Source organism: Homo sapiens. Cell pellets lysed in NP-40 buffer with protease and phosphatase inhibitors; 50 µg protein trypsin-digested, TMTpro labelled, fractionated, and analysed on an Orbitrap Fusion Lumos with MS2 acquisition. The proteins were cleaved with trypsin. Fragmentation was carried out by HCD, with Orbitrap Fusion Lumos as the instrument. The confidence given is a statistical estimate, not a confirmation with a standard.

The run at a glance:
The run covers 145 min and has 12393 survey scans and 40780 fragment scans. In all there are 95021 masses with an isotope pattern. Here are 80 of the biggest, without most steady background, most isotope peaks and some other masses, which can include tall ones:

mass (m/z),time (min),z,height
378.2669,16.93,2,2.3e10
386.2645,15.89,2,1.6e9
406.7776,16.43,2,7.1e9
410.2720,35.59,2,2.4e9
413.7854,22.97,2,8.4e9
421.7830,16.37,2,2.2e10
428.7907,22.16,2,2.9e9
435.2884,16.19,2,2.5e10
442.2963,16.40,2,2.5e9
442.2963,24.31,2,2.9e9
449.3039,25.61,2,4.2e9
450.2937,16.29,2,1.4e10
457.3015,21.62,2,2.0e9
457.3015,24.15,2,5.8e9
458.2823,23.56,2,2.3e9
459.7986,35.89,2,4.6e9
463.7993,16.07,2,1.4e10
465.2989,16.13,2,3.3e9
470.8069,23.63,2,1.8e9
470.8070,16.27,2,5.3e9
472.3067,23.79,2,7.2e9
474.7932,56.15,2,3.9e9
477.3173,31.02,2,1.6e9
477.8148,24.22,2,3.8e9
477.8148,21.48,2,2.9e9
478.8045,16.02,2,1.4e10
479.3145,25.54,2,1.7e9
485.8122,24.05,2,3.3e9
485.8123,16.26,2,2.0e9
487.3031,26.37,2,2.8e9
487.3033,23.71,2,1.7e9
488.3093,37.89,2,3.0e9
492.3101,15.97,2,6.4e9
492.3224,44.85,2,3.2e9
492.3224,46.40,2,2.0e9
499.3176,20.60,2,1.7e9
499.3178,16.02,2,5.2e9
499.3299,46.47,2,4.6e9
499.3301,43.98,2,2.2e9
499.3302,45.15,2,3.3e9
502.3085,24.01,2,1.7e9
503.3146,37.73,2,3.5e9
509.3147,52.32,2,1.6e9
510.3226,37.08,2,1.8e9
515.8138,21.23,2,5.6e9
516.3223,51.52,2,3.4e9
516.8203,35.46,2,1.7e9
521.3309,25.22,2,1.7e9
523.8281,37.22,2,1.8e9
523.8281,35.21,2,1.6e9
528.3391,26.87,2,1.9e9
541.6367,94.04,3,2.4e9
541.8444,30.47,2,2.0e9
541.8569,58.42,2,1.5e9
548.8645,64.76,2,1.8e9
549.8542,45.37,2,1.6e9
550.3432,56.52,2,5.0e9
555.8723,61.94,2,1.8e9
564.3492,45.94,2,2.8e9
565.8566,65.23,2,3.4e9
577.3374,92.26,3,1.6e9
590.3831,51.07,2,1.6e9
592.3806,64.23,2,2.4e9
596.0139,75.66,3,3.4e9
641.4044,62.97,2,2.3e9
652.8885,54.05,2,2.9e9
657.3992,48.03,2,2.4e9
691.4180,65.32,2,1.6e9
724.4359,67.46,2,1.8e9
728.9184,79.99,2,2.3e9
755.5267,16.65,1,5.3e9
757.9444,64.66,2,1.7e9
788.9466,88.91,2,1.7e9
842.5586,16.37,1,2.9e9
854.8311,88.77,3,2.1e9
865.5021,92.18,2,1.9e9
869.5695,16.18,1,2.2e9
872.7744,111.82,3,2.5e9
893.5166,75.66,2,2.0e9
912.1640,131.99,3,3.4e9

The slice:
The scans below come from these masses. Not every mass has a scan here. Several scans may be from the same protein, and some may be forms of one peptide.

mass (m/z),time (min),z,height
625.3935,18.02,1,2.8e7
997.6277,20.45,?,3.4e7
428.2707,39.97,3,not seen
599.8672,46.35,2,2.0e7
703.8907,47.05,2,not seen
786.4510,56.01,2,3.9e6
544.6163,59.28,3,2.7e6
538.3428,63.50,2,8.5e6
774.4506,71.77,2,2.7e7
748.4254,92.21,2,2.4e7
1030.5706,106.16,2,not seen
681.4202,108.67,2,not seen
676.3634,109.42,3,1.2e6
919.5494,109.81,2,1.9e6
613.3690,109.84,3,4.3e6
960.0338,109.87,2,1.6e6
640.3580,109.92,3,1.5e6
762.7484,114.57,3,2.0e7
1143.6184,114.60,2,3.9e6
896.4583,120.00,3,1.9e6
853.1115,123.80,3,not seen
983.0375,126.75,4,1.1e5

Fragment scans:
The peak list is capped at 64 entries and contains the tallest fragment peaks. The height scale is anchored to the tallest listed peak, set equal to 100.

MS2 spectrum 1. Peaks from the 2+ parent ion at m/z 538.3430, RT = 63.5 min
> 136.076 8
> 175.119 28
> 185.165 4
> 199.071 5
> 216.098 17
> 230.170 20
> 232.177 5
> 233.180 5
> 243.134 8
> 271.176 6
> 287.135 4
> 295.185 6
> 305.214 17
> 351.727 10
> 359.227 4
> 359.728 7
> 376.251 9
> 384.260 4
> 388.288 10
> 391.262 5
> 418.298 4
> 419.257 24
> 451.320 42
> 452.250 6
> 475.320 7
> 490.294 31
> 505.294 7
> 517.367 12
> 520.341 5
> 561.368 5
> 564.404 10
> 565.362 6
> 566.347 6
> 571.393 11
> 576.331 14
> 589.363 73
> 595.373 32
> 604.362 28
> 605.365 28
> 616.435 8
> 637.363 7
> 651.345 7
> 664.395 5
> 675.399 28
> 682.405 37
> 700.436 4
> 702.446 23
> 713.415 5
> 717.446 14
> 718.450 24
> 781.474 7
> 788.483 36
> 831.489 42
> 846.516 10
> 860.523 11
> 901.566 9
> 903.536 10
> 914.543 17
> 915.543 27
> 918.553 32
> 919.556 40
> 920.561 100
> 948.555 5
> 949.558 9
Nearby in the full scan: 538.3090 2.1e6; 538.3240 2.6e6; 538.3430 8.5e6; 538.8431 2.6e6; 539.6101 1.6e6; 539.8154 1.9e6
Proposed sequence: (+304.21)-AEAVLLR [90%]
Peak assignments: 788.483: b5; 675.399: b4; 175.119: y1; 305.214: tag ion; 576.331: b3; 571.393: y5; 376.251: b1; 901.566: b6; 505.294: b2; 271.176: y2-NH3; 700.436: y6; 384.260: y3-NH3

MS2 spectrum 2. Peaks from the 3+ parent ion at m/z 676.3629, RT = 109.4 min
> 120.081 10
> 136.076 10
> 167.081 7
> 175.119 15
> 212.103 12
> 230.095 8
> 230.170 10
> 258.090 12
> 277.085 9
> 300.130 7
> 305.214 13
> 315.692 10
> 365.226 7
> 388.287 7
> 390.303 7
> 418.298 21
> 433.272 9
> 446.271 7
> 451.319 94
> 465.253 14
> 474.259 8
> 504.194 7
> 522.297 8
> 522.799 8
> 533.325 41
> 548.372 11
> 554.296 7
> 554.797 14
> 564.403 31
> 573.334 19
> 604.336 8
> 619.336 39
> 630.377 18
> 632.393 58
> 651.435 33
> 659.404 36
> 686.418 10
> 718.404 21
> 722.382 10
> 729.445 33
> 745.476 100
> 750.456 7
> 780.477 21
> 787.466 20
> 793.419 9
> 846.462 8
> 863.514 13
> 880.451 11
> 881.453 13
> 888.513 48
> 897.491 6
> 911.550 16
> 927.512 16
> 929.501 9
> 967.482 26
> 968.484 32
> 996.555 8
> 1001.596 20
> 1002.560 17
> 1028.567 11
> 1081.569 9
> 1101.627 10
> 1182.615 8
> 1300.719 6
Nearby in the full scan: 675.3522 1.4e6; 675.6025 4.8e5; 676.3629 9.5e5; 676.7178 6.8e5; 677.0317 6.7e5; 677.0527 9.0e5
Proposed sequence: (+304.21)-QADVQTLSSAFEAVTR [99%]
Peak assignments: 619.336: b3; 968.484: y9 13C; 967.482: y9; 718.404: b4; 175.119: y1; 305.214: tag ion; 880.451: y8; 722.382: y6; 120.081: immonium F; 793.419: y7; 929.501: b6-H2O; 433.272: b1; 846.462: b5; 446.271: y4
Likely co-fragmented peptide: (+304.21)-IDPVNGQITTIAVLDR/3 at m/z 677.06, with 533.325: b2; 573.334: y5; 630.377: b3; 686.418: y6; 729.445: b4; 787.466: y7; 888.513: y8; 1001.596: y9; 1028.567: b7; 1300.719: y12

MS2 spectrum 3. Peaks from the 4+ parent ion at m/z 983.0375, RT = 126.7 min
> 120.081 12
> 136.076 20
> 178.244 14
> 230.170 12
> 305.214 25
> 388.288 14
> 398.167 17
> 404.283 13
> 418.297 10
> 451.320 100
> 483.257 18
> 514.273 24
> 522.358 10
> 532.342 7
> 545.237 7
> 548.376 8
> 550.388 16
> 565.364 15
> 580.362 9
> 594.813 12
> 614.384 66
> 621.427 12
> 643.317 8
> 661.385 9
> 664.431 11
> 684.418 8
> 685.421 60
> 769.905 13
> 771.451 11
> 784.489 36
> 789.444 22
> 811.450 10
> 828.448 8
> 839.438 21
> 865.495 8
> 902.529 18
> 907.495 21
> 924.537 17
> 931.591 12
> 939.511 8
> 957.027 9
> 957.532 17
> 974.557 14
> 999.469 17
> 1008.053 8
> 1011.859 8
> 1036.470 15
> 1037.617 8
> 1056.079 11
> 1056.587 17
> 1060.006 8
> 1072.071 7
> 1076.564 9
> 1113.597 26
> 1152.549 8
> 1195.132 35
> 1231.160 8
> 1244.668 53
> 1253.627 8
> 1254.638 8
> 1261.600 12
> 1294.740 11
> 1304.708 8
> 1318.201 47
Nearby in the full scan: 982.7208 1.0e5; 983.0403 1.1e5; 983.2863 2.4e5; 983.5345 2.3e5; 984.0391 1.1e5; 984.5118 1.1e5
Proposed sequence: (+304.21)-VQEQLGNDVVEK(+304.21)YDYVFPENGLVAYK(+304.21) [99%]
Peak assignments: 451.320: y1; 614.384: y2; 685.421: y3; 1244.668: b16²⁺; 1318.201: b17²⁺; 784.489: y4; 1195.132: b15²⁺; 1113.597: b14²⁺; 305.214: tag ion; 789.444: b4; 136.076: immonium Y; 902.529: b5; 1056.587: b13²⁺ 13C; 398.167: internal-PENG; 974.557: b12²⁺; 404.283: b1; 120.081: immonium F; 1056.079: b13²⁺; 1294.740: y9; 661.385: b3; 532.342: b2

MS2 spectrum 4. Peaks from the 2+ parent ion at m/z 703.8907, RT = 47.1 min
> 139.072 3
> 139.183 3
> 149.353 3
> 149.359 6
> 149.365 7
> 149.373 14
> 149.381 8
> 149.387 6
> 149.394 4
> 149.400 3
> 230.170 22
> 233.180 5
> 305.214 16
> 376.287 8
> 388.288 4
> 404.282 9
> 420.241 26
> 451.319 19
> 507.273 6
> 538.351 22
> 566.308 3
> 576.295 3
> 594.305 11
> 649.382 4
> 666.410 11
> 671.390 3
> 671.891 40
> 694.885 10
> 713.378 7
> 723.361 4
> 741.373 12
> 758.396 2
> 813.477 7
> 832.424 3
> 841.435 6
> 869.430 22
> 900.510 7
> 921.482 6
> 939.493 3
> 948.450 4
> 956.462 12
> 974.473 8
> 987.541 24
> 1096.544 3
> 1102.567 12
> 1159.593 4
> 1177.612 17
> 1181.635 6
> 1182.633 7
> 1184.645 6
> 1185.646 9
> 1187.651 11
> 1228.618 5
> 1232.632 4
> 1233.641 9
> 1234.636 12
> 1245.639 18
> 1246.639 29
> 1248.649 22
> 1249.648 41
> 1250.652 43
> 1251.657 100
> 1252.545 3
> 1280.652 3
Proposed sequence: (+304.21)-DSSFQSK(+304.21) [99%]
Peak assignments: 420.241: b1; 987.541: y6; 869.430: b5; 538.351: y2; 451.319: y1; 305.214: tag ion; 741.373: b4; 956.462: b6; 666.410: y3; 594.305: b3; 694.885: precursor-H2O²⁺; 813.477: y4; 713.378: a4; 900.510: y5; 841.435: a5; 507.273: b2; 649.382: y3-NH3; 723.361: b4-H2O; 566.308: a3; 576.295: b3-H2O

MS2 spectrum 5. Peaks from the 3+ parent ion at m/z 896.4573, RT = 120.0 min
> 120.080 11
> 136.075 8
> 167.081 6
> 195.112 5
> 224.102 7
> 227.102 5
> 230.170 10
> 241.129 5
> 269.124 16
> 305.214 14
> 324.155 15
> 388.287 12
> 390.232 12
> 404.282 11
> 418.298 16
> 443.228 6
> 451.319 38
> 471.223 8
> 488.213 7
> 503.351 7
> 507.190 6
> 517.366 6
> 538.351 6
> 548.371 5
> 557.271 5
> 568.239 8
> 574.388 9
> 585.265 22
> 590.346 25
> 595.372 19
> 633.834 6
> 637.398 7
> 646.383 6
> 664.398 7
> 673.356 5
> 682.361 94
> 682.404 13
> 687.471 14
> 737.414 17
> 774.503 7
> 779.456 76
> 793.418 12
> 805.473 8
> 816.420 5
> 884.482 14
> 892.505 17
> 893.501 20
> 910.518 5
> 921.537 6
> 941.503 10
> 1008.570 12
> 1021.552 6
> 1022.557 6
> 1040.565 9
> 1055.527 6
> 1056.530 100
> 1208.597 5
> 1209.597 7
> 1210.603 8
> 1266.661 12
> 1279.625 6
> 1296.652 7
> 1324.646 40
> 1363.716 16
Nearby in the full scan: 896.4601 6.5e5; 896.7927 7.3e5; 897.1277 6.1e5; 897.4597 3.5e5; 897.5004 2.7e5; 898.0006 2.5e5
Proposed sequence: (+304.21)-LGDFFGDPGNPPEFNPSGSK(+304.21) [99%]
Peak assignments: 1056.530: b7; 682.361: y10²⁺; 779.456: y5; 1324.646: b10; 451.319: y1; 590.346: b3; 585.265: internal-PPEFN; 893.501: y6; 595.372: y3; 737.414: b4; 1363.716: y10; 269.124: internal-PGN; 418.298: b1; 324.155: internal-PPE; 305.214: tag ion; 884.482: b5; 682.404: y4; 390.232: y5²⁺; 1266.661: y9; 120.080: immonium F; 941.503: b6; 1040.565: y7; 1210.603: b9; 471.223: internal-PPEF; 1296.652: a10; 488.213: internal-PEFN; 664.398: y4-H2O; 633.834: y9²⁺; 538.351: y2; 1022.557: y7-H2O; 195.112: internal-PP; 227.102: internal-PE; 816.420: y13²⁺; 673.356: y10-H2O²⁺

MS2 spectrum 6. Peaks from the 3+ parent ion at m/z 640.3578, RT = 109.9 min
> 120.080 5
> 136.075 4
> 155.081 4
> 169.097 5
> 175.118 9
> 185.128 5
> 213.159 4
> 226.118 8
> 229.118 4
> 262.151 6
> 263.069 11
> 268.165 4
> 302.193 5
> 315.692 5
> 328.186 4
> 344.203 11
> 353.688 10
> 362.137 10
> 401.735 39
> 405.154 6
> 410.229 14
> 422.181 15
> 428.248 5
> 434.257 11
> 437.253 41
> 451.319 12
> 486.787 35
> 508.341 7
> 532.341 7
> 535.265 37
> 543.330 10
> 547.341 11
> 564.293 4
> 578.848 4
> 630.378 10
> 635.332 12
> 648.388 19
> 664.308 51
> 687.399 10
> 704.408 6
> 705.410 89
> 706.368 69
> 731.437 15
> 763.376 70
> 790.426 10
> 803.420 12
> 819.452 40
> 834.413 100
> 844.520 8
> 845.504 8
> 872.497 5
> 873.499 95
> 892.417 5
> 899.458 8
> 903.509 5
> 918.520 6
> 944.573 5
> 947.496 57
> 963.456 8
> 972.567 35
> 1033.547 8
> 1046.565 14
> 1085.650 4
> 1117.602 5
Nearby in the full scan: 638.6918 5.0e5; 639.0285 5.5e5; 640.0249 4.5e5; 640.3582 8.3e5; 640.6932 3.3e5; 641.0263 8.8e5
Proposed sequence: (+304.21)-ELTGPAVLAVELC(+57.02)SR [99%]
Peak assignments: 834.413: y7; 873.499: b6; 705.410: b4; 763.376: y6; 947.496: y8; 664.308: y5; 535.265: y4; 972.567: b7; 648.388: b3; 422.181: y3; 1046.565: y9; 547.341: b2; 434.257: b1; 687.399: b4-H2O; 630.378: b3-H2O; 175.118: y1; 845.504: a6; 226.118: internal-GPA; 262.151: y2; 405.154: y3-NH3; 185.128: internal-LA; 169.097: internal-PA; 944.573: a7; 1117.602: y10; 268.165: internal-PAV; 1085.650: b8; 213.159: internal-VL; 229.118: internal-VE; 155.081: internal-GP

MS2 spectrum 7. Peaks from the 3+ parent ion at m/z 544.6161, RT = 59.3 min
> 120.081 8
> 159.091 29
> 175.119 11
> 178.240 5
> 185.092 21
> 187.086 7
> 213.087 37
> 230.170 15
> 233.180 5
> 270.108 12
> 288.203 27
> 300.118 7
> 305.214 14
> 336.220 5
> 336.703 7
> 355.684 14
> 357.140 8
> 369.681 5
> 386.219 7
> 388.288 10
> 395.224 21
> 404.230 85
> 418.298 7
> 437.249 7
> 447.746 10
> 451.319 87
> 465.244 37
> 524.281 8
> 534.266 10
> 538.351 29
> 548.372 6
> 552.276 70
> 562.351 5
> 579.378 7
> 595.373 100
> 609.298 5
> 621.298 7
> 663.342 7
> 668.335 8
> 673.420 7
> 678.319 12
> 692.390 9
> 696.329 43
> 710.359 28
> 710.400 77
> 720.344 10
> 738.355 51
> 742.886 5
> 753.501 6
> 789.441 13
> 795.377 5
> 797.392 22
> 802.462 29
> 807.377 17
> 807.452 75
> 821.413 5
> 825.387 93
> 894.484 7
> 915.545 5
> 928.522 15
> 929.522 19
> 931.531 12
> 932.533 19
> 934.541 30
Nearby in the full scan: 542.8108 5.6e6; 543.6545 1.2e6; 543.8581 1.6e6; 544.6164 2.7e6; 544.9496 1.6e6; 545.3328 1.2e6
Proposed sequence: (+304.21)-C(+57.02)SWSPDGSK(+304.21) [99%]
Peak assignments: 595.373: y3; 825.387: b4; 451.319: y1; 404.230: y5²⁺; 710.400: y4; 807.452: y5; 552.276: b2; 738.355: b3; 213.087: internal-PD; 465.244: b1; 538.351: y2; 159.091: immonium W; 710.359: a3; 797.392: a4; 185.092: internal-SP; 395.224: y5-H2O²⁺; 807.377: b4-H2O; 305.214: tag ion; 789.441: y5-H2O; 270.108: internal-PDG; 534.266: b2-H2O; 447.746: y6²⁺; 720.344: b3-H2O; 692.390: y4-H2O; 524.281: a2; 357.140: internal-SPDG; 300.118: internal-SPD; 894.484: y6; 437.249: a1

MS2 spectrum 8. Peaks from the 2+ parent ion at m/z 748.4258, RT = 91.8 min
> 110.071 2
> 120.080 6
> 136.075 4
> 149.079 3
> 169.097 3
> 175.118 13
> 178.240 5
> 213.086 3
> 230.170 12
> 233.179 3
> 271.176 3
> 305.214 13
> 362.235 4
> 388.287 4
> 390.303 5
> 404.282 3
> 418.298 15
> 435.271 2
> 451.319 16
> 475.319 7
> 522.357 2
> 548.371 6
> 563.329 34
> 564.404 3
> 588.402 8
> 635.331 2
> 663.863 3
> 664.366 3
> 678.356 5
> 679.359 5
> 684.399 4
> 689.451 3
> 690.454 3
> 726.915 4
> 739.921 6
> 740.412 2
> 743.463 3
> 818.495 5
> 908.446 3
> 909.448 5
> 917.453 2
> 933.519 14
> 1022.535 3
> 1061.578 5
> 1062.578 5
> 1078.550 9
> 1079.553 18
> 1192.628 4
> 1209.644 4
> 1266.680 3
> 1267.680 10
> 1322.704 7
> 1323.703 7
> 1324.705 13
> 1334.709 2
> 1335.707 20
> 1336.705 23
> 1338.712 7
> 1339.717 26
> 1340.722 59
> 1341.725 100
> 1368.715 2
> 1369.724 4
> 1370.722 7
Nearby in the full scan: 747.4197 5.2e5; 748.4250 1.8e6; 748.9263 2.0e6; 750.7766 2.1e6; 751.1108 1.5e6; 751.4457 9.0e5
Proposed sequence: (+304.21)-LGLTEDQFIR [99%]
Peak assignments: 563.329: y4; 418.298: b1; 933.519: b6; 175.118: y1; 305.214: tag ion; 1078.550: y9; 588.402: b3; 475.319: b2; 120.080: immonium F; 1062.578: b7 13C; 1061.578: b7; 818.495: b5; 390.303: a1; 678.356: y5; 271.176: y2-NH3; 908.446: y7; 689.451: b4; 435.271: y3

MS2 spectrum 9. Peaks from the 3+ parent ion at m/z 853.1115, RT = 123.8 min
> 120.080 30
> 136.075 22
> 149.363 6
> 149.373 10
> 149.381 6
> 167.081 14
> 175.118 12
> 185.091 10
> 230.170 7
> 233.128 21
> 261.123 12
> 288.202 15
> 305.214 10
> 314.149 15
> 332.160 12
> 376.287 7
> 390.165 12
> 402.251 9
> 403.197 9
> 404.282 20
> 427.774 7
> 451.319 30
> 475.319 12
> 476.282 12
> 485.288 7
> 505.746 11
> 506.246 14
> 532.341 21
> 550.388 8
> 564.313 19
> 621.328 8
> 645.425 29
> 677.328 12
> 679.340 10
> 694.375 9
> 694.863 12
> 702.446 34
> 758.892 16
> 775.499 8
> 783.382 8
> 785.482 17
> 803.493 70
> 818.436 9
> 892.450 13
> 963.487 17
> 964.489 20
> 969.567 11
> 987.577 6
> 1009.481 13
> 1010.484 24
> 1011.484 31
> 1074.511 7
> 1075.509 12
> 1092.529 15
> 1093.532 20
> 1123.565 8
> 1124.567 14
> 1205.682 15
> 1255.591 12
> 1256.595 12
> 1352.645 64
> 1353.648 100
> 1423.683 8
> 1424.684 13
Proposed sequence: (+304.21)-VAGLGTPSFAPYEANVDFEIR [99%]
Peak assignments: 1353.648: y11 13C; 803.493: b6; 1352.645: y11; 702.446: b5; 120.080: immonium F; 645.425: b4; 136.075: immonium Y; 233.128: internal-PY-CO; 532.341: b3; 964.489: y8 13C; 404.282: b1; 564.313: y4; 785.482: b6-H2O; 963.487: y8; 314.149: internal-PSF-H2O; 288.202: y2; 1205.682: b10; 1092.529: y9; 167.081: internal-PS-H2O; 1424.684: y12 13C; 892.450: y7; 261.123: internal-PY; 175.118: y1; 332.160: internal-PSF; 475.319: b2; 1256.595: y10 13C; 390.165: internal-PYE; 1075.509: y9-NH3; 1255.591: y10; 969.567: b8-H2O; 679.340: y5; 185.091: internal-PS; 305.214: tag ion; 403.197: internal-PSFA; 1423.683: y12; 775.499: a6; 376.287: a1; 1074.511: y9-H2O; 987.577: b8

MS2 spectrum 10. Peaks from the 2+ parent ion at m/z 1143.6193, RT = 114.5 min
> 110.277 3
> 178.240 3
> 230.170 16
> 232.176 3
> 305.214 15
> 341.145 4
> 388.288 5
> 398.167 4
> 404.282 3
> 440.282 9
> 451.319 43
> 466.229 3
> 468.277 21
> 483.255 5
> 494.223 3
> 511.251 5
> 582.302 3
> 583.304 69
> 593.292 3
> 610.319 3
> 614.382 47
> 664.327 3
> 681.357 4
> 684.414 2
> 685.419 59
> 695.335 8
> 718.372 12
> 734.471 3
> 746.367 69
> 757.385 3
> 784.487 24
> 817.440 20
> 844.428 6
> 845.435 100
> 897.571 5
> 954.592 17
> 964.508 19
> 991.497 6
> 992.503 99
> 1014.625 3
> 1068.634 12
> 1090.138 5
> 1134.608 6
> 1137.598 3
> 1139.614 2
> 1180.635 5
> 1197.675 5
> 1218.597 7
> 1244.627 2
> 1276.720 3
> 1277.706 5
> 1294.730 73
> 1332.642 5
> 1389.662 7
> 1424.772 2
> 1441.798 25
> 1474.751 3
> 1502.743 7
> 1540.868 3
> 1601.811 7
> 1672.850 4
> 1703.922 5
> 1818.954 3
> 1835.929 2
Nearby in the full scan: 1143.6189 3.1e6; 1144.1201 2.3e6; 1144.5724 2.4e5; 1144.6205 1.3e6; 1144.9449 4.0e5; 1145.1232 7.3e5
Relative to scan 3, this peptide measures about 1642.90 Da lighter. The peaks in common include that scan's y1, y2, y3, y4 and y9.
Proposed sequence: (+304.21)-YDYVFPENGLVAYK(+304.21) [99%]
Peak assignments: 845.435: b4; 992.503: b5; 1294.730: y9; 583.304: b2; 746.367: b3; 685.419: y3; 614.382: y2; 451.319: y1; 1441.798: y10; 784.487: y4; 468.277: b1; 817.440: a4; 964.508: a5; 954.592: y6; 305.214: tag ion; 718.372: a3; 1068.634: y7; 440.282: a1; 1218.597: b7; 1502.743: b10; 1601.811: b11; 1389.662: b9; 1134.608: precursor-H2O²⁺; 897.571: y5; 511.251: internal-PENGL; 1277.706: y9-NH3; 1332.642: b8; 1703.922: y12; 1197.675: y8; 1672.850: b12; 341.145: internal-PEN; 398.167: internal-PENG; 1540.868: y11; 1276.720: y9-H2O; 1474.751: a10; 1818.954: y13; 610.319: internal-PENGLV; 1424.772: y10-NH3; 1835.929: b13

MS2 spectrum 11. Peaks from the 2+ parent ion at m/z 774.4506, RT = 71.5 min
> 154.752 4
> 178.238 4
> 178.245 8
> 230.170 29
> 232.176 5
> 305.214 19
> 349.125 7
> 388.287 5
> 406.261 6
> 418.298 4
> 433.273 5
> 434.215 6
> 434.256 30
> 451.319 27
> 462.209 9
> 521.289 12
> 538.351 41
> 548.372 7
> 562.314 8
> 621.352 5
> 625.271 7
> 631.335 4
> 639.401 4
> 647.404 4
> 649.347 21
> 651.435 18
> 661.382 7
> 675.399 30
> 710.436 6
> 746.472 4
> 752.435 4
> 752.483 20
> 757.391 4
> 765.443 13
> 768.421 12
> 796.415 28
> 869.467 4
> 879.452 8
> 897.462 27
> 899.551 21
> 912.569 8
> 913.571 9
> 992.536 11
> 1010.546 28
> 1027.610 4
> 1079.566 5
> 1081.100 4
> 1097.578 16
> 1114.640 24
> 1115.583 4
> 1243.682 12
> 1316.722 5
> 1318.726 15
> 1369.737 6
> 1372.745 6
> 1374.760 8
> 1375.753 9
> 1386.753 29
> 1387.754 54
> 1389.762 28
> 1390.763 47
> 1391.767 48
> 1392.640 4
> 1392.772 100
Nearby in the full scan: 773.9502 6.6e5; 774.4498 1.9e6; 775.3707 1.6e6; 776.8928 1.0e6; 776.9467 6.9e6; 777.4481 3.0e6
Proposed sequence: (+304.21)-ESQFTLSK(+304.21) [99%]
Peak assignments: 538.351: y2; 434.256: b1; 1010.546: b6; 796.415: b4; 451.319: y1; 897.462: b5; 1114.640: y7; 899.551: y5; 649.347: b3; 752.483: y4; 305.214: tag ion; 651.435: y3; 1097.578: b7; 765.443: precursor-H2O²⁺; 768.421: a4; 521.289: b2; 992.536: b6-H2O; 879.452: b5-H2O; 406.261: a1; 621.352: a3; 1079.566: b7-H2O; 869.467: a5; 1027.610: y6; 631.335: b3-H2O

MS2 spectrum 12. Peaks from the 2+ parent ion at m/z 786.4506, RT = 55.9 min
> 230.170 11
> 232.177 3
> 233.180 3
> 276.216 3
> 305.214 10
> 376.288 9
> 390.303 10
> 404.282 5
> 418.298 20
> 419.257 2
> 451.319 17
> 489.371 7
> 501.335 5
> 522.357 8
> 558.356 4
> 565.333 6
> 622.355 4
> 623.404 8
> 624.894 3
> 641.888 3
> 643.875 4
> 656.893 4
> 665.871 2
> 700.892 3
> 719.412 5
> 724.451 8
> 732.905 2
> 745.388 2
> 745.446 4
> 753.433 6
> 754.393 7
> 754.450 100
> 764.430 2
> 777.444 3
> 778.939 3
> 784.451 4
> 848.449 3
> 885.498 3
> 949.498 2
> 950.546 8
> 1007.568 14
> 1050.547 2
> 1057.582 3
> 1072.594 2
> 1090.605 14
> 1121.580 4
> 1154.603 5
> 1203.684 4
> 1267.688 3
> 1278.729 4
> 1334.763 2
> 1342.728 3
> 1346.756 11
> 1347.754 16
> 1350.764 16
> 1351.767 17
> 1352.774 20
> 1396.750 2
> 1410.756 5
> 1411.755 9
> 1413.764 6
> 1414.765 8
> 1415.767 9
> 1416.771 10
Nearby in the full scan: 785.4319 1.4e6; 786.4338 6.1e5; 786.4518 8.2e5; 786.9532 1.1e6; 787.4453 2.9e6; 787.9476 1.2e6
Proposed sequence: (+304.21)-LM(+15.99)GPETTAK(+304.21) [99%]
Peak assignments: 754.450: precursor-CH4SO²⁺; 418.298: b1; 451.319: y1; 1007.568: y7; 1090.605: y8-CH4SO; 390.303: a1; 305.214: tag ion; 724.451: y4; 950.546: y6; 522.357: y2; 623.404: y3; 565.333: b2; 719.412: b4; 1154.603: y8; 501.335: b2-CH4SO; 784.451: b5-CH4SO; 1121.580: b8; 622.355: b3; 558.356: b3-CH4SO; 885.498: b6-CH4SO; 1057.582: b8-CH4SO; 848.449: b5; 777.444: precursor-H2O²⁺; 1050.547: b7; 949.498: b6

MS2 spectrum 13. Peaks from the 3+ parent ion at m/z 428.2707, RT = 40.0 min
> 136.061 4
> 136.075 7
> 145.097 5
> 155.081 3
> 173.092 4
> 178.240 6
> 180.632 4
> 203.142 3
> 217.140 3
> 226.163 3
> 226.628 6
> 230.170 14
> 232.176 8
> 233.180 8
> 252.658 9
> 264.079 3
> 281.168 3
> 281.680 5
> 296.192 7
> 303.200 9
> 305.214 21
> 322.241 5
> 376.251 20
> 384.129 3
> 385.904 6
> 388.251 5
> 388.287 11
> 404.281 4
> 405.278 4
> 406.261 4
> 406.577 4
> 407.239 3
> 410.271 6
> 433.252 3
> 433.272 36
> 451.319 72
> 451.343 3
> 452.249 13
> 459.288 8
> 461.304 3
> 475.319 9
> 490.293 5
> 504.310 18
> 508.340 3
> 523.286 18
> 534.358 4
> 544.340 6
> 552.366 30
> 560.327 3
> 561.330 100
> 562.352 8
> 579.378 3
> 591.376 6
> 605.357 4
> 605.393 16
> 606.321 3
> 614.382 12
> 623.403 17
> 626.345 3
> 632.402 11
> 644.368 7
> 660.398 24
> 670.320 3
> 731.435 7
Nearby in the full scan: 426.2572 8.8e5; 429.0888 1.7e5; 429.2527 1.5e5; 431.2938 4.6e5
Proposed sequence: (+304.21)-QAGVATK(+304.21) [99%]
Peak assignments: 561.330: b3; 451.319: y1; 433.272: b1; 552.366: y2; 660.398: b4; 305.214: tag ion; 504.310: b2; 623.403: y3; 605.393: y3-H2O; 632.402: a4; 303.200: y3-H2O²⁺; 731.435: b5; 145.097: internal-AT-CO; 173.092: internal-AT; 405.278: a1; 534.358: y2-H2O; 226.163: y1²⁺; 155.081: internal-AT-H2O

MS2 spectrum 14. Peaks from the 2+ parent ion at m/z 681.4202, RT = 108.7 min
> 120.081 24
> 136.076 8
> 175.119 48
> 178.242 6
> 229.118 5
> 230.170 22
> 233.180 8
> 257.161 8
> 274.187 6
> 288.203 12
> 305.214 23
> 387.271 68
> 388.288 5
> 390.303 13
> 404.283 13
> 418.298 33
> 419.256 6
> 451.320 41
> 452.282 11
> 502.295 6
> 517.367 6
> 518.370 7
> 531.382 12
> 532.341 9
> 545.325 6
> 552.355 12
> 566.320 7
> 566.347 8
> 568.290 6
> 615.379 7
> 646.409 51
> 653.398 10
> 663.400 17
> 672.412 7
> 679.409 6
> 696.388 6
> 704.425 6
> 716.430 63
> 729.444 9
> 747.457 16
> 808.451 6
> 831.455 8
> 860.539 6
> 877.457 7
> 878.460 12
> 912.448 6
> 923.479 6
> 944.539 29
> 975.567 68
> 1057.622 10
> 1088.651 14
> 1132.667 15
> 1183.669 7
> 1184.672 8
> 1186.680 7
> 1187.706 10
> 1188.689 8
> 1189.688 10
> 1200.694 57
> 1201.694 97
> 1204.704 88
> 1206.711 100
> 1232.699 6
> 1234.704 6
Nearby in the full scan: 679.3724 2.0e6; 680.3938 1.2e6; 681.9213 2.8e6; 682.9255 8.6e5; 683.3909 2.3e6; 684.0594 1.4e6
Proposed sequence: (+304.21)-ILDTIDIVR [99%]
Peak assignments: 975.567: b6; 387.271: y3; 716.430: y6; 646.409: b3; 175.119: y1; 418.298: b1; 944.539: y8; 305.214: tag ion; 747.457: b4; 1088.651: b7; 390.303: a1; 531.382: b2; 729.444: b4-H2O; 257.161: y2-NH3; 831.455: y7; 672.412: precursor-H2O²⁺; 615.379: y5; 502.295: y4; 274.187: y2; 860.539: b5

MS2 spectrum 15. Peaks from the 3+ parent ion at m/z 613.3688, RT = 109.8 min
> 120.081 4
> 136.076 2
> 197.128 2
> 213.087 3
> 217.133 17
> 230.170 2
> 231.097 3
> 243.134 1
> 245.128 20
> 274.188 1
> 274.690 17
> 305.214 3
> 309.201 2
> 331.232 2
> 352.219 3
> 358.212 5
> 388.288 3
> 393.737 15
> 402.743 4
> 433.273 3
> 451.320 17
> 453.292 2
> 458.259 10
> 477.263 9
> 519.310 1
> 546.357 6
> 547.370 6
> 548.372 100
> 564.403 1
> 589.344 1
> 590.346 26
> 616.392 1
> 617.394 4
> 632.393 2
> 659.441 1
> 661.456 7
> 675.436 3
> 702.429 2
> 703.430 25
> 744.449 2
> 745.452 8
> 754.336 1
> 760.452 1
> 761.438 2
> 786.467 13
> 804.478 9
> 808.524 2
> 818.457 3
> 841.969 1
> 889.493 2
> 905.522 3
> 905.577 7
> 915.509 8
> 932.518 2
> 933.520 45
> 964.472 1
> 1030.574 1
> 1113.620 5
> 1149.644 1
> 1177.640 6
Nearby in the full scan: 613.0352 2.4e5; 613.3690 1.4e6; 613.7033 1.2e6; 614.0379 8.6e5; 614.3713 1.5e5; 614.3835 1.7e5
Proposed sequence: (+304.21)-GDLITEPFLPK(+304.21) [99%]
Peak assignments: 548.372: y2; 933.520: b6; 590.346: b3; 703.430: b4; 245.128: internal-PF; 451.320: y1; 217.133: internal-PF-CO; 274.690: y2²⁺; 786.467: b5-H2O; 477.263: b2; 804.478: b5; 915.509: b6-H2O; 905.577: y5; 661.456: y3; 1177.640: b8; 358.212: internal-PFL; 120.081: immonium F; 213.087: internal-TE-H2O; 305.214: tag ion; 231.097: internal-TE; 675.436: a4; 905.522: a6; 808.524: y4; 331.232: y3²⁺; 453.292: y5²⁺; 1149.644: a8; 1030.574: b7

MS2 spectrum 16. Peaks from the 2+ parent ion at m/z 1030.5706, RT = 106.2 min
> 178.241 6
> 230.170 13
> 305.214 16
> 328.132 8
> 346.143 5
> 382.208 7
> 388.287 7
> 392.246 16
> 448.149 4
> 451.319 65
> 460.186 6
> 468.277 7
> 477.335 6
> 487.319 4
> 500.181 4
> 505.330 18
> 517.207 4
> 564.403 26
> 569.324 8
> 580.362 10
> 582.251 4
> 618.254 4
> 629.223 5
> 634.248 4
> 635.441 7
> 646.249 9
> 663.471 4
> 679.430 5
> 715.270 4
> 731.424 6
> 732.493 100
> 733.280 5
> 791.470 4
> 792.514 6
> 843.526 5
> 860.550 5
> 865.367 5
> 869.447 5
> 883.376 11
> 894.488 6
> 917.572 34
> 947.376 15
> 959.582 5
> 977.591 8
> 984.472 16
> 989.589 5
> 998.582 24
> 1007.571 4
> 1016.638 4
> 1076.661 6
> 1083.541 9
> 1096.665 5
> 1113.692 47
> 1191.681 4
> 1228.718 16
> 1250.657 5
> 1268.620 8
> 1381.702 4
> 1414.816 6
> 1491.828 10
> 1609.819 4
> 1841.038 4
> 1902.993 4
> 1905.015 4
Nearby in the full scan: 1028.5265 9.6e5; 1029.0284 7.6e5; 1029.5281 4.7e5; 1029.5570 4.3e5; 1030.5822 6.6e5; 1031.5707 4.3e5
Proposed sequence: (+304.21)-YTWNDVGQLVEK(+304.21) [99%]
Peak assignments: 451.319: y1; 984.472: b5; 305.214: tag ion; 580.362: y2; 1083.541: b6; 977.591: y6; 569.324: b2; 1268.620: b8; 468.277: b1; 792.514: y4; 1076.661: y7; 679.430: y3; 869.447: b4; 959.582: y6-H2O; 1381.702: b9; 1191.681: y8; 1609.819: b11; 517.207: internal-TWND

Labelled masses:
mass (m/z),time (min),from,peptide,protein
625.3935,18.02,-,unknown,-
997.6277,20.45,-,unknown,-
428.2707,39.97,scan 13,(+304.21)-QAGVATK(+304.21),AGL
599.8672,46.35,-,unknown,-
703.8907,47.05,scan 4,(+304.21)-DSSFQSK(+304.21),POLD1
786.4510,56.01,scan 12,(+304.21)-LM(+15.99)GPETTAK(+304.21),AGL
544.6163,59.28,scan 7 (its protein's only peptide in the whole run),(+304.21)-C(+57.02)SWSPDGSK(+304.21),SNRNP40 (rests on one peptide)
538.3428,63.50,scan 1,(+304.21)-AEAVLLR,POLD1
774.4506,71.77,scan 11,(+304.21)-ESQFTLSK(+304.21),GTF2H3
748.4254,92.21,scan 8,(+304.21)-LGLTEDQFIR,POLD1
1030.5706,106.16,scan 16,(+304.21)-YTWNDVGQLVEK(+304.21),AGL
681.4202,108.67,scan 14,(+304.21)-ILDTIDIVR,PITPNM1
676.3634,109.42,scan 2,(+304.21)-QADVQTLSSAFEAVTR,PITPNM1
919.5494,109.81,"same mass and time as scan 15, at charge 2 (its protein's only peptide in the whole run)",(+304.21)-GDLITEPFLPK(+304.21),SLC35A2 (rests on one peptide)
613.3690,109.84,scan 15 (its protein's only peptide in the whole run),(+304.21)-GDLITEPFLPK(+304.21),SLC35A2 (rests on one peptide)
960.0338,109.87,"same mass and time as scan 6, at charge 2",(+304.21)-ELTGPAVLAVELC(+57.02)SR,POLD1
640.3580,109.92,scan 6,(+304.21)-ELTGPAVLAVELC(+57.02)SR,POLD1
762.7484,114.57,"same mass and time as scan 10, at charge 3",(+304.21)-YDYVFPENGLVAYK(+304.21),PMM2
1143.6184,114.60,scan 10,(+304.21)-YDYVFPENGLVAYK(+304.21),PMM2
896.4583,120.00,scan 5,(+304.21)-LGDFFGDPGNPPEFNPSGSK(+304.21),GTF2H3
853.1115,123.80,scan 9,(+304.21)-VAGLGTPSFAPYEANVDFEIR,POLD1
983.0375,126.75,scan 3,(+304.21)-VQEQLGNDVVEK(+304.21)YDYVFPENGLVAYK(+304.21),PMM2

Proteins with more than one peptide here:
- Scans 1, 4, 6, 8 and 9: 5 peptides of DNA polymerase delta catalytic subunit (POLD1, P28340). These scans cover residues 181-195, 233-253, 433-439, 630-639 and 979-985 of its 1107 residues.
- Scans 2 and 14: 2 peptides of Membrane-associated phosphatidylinositol transfer protein 1 (PITPNM1, O00562). These scans cover residues 137-145 and 450-465 of its 1244 residues.
- Scans 3 and 10: 2 peptides of Phosphomannomutase 2 (PMM2, O15305). These scans cover residues 52-77 of its 246 residues.
- Scans 5 and 11: 2 peptides of General transcription factor IIH subunit 3 (GTF2H3, Q13889). These scans cover residues 29-36 and 78-97 of its 308 residues.
- Scans 12, 13 and 16: 3 peptides of Glycogen debranching enzyme (AGL, P35573). These scans cover residues 192-203, 820-826 and 1468-1476 of its 1532 residues.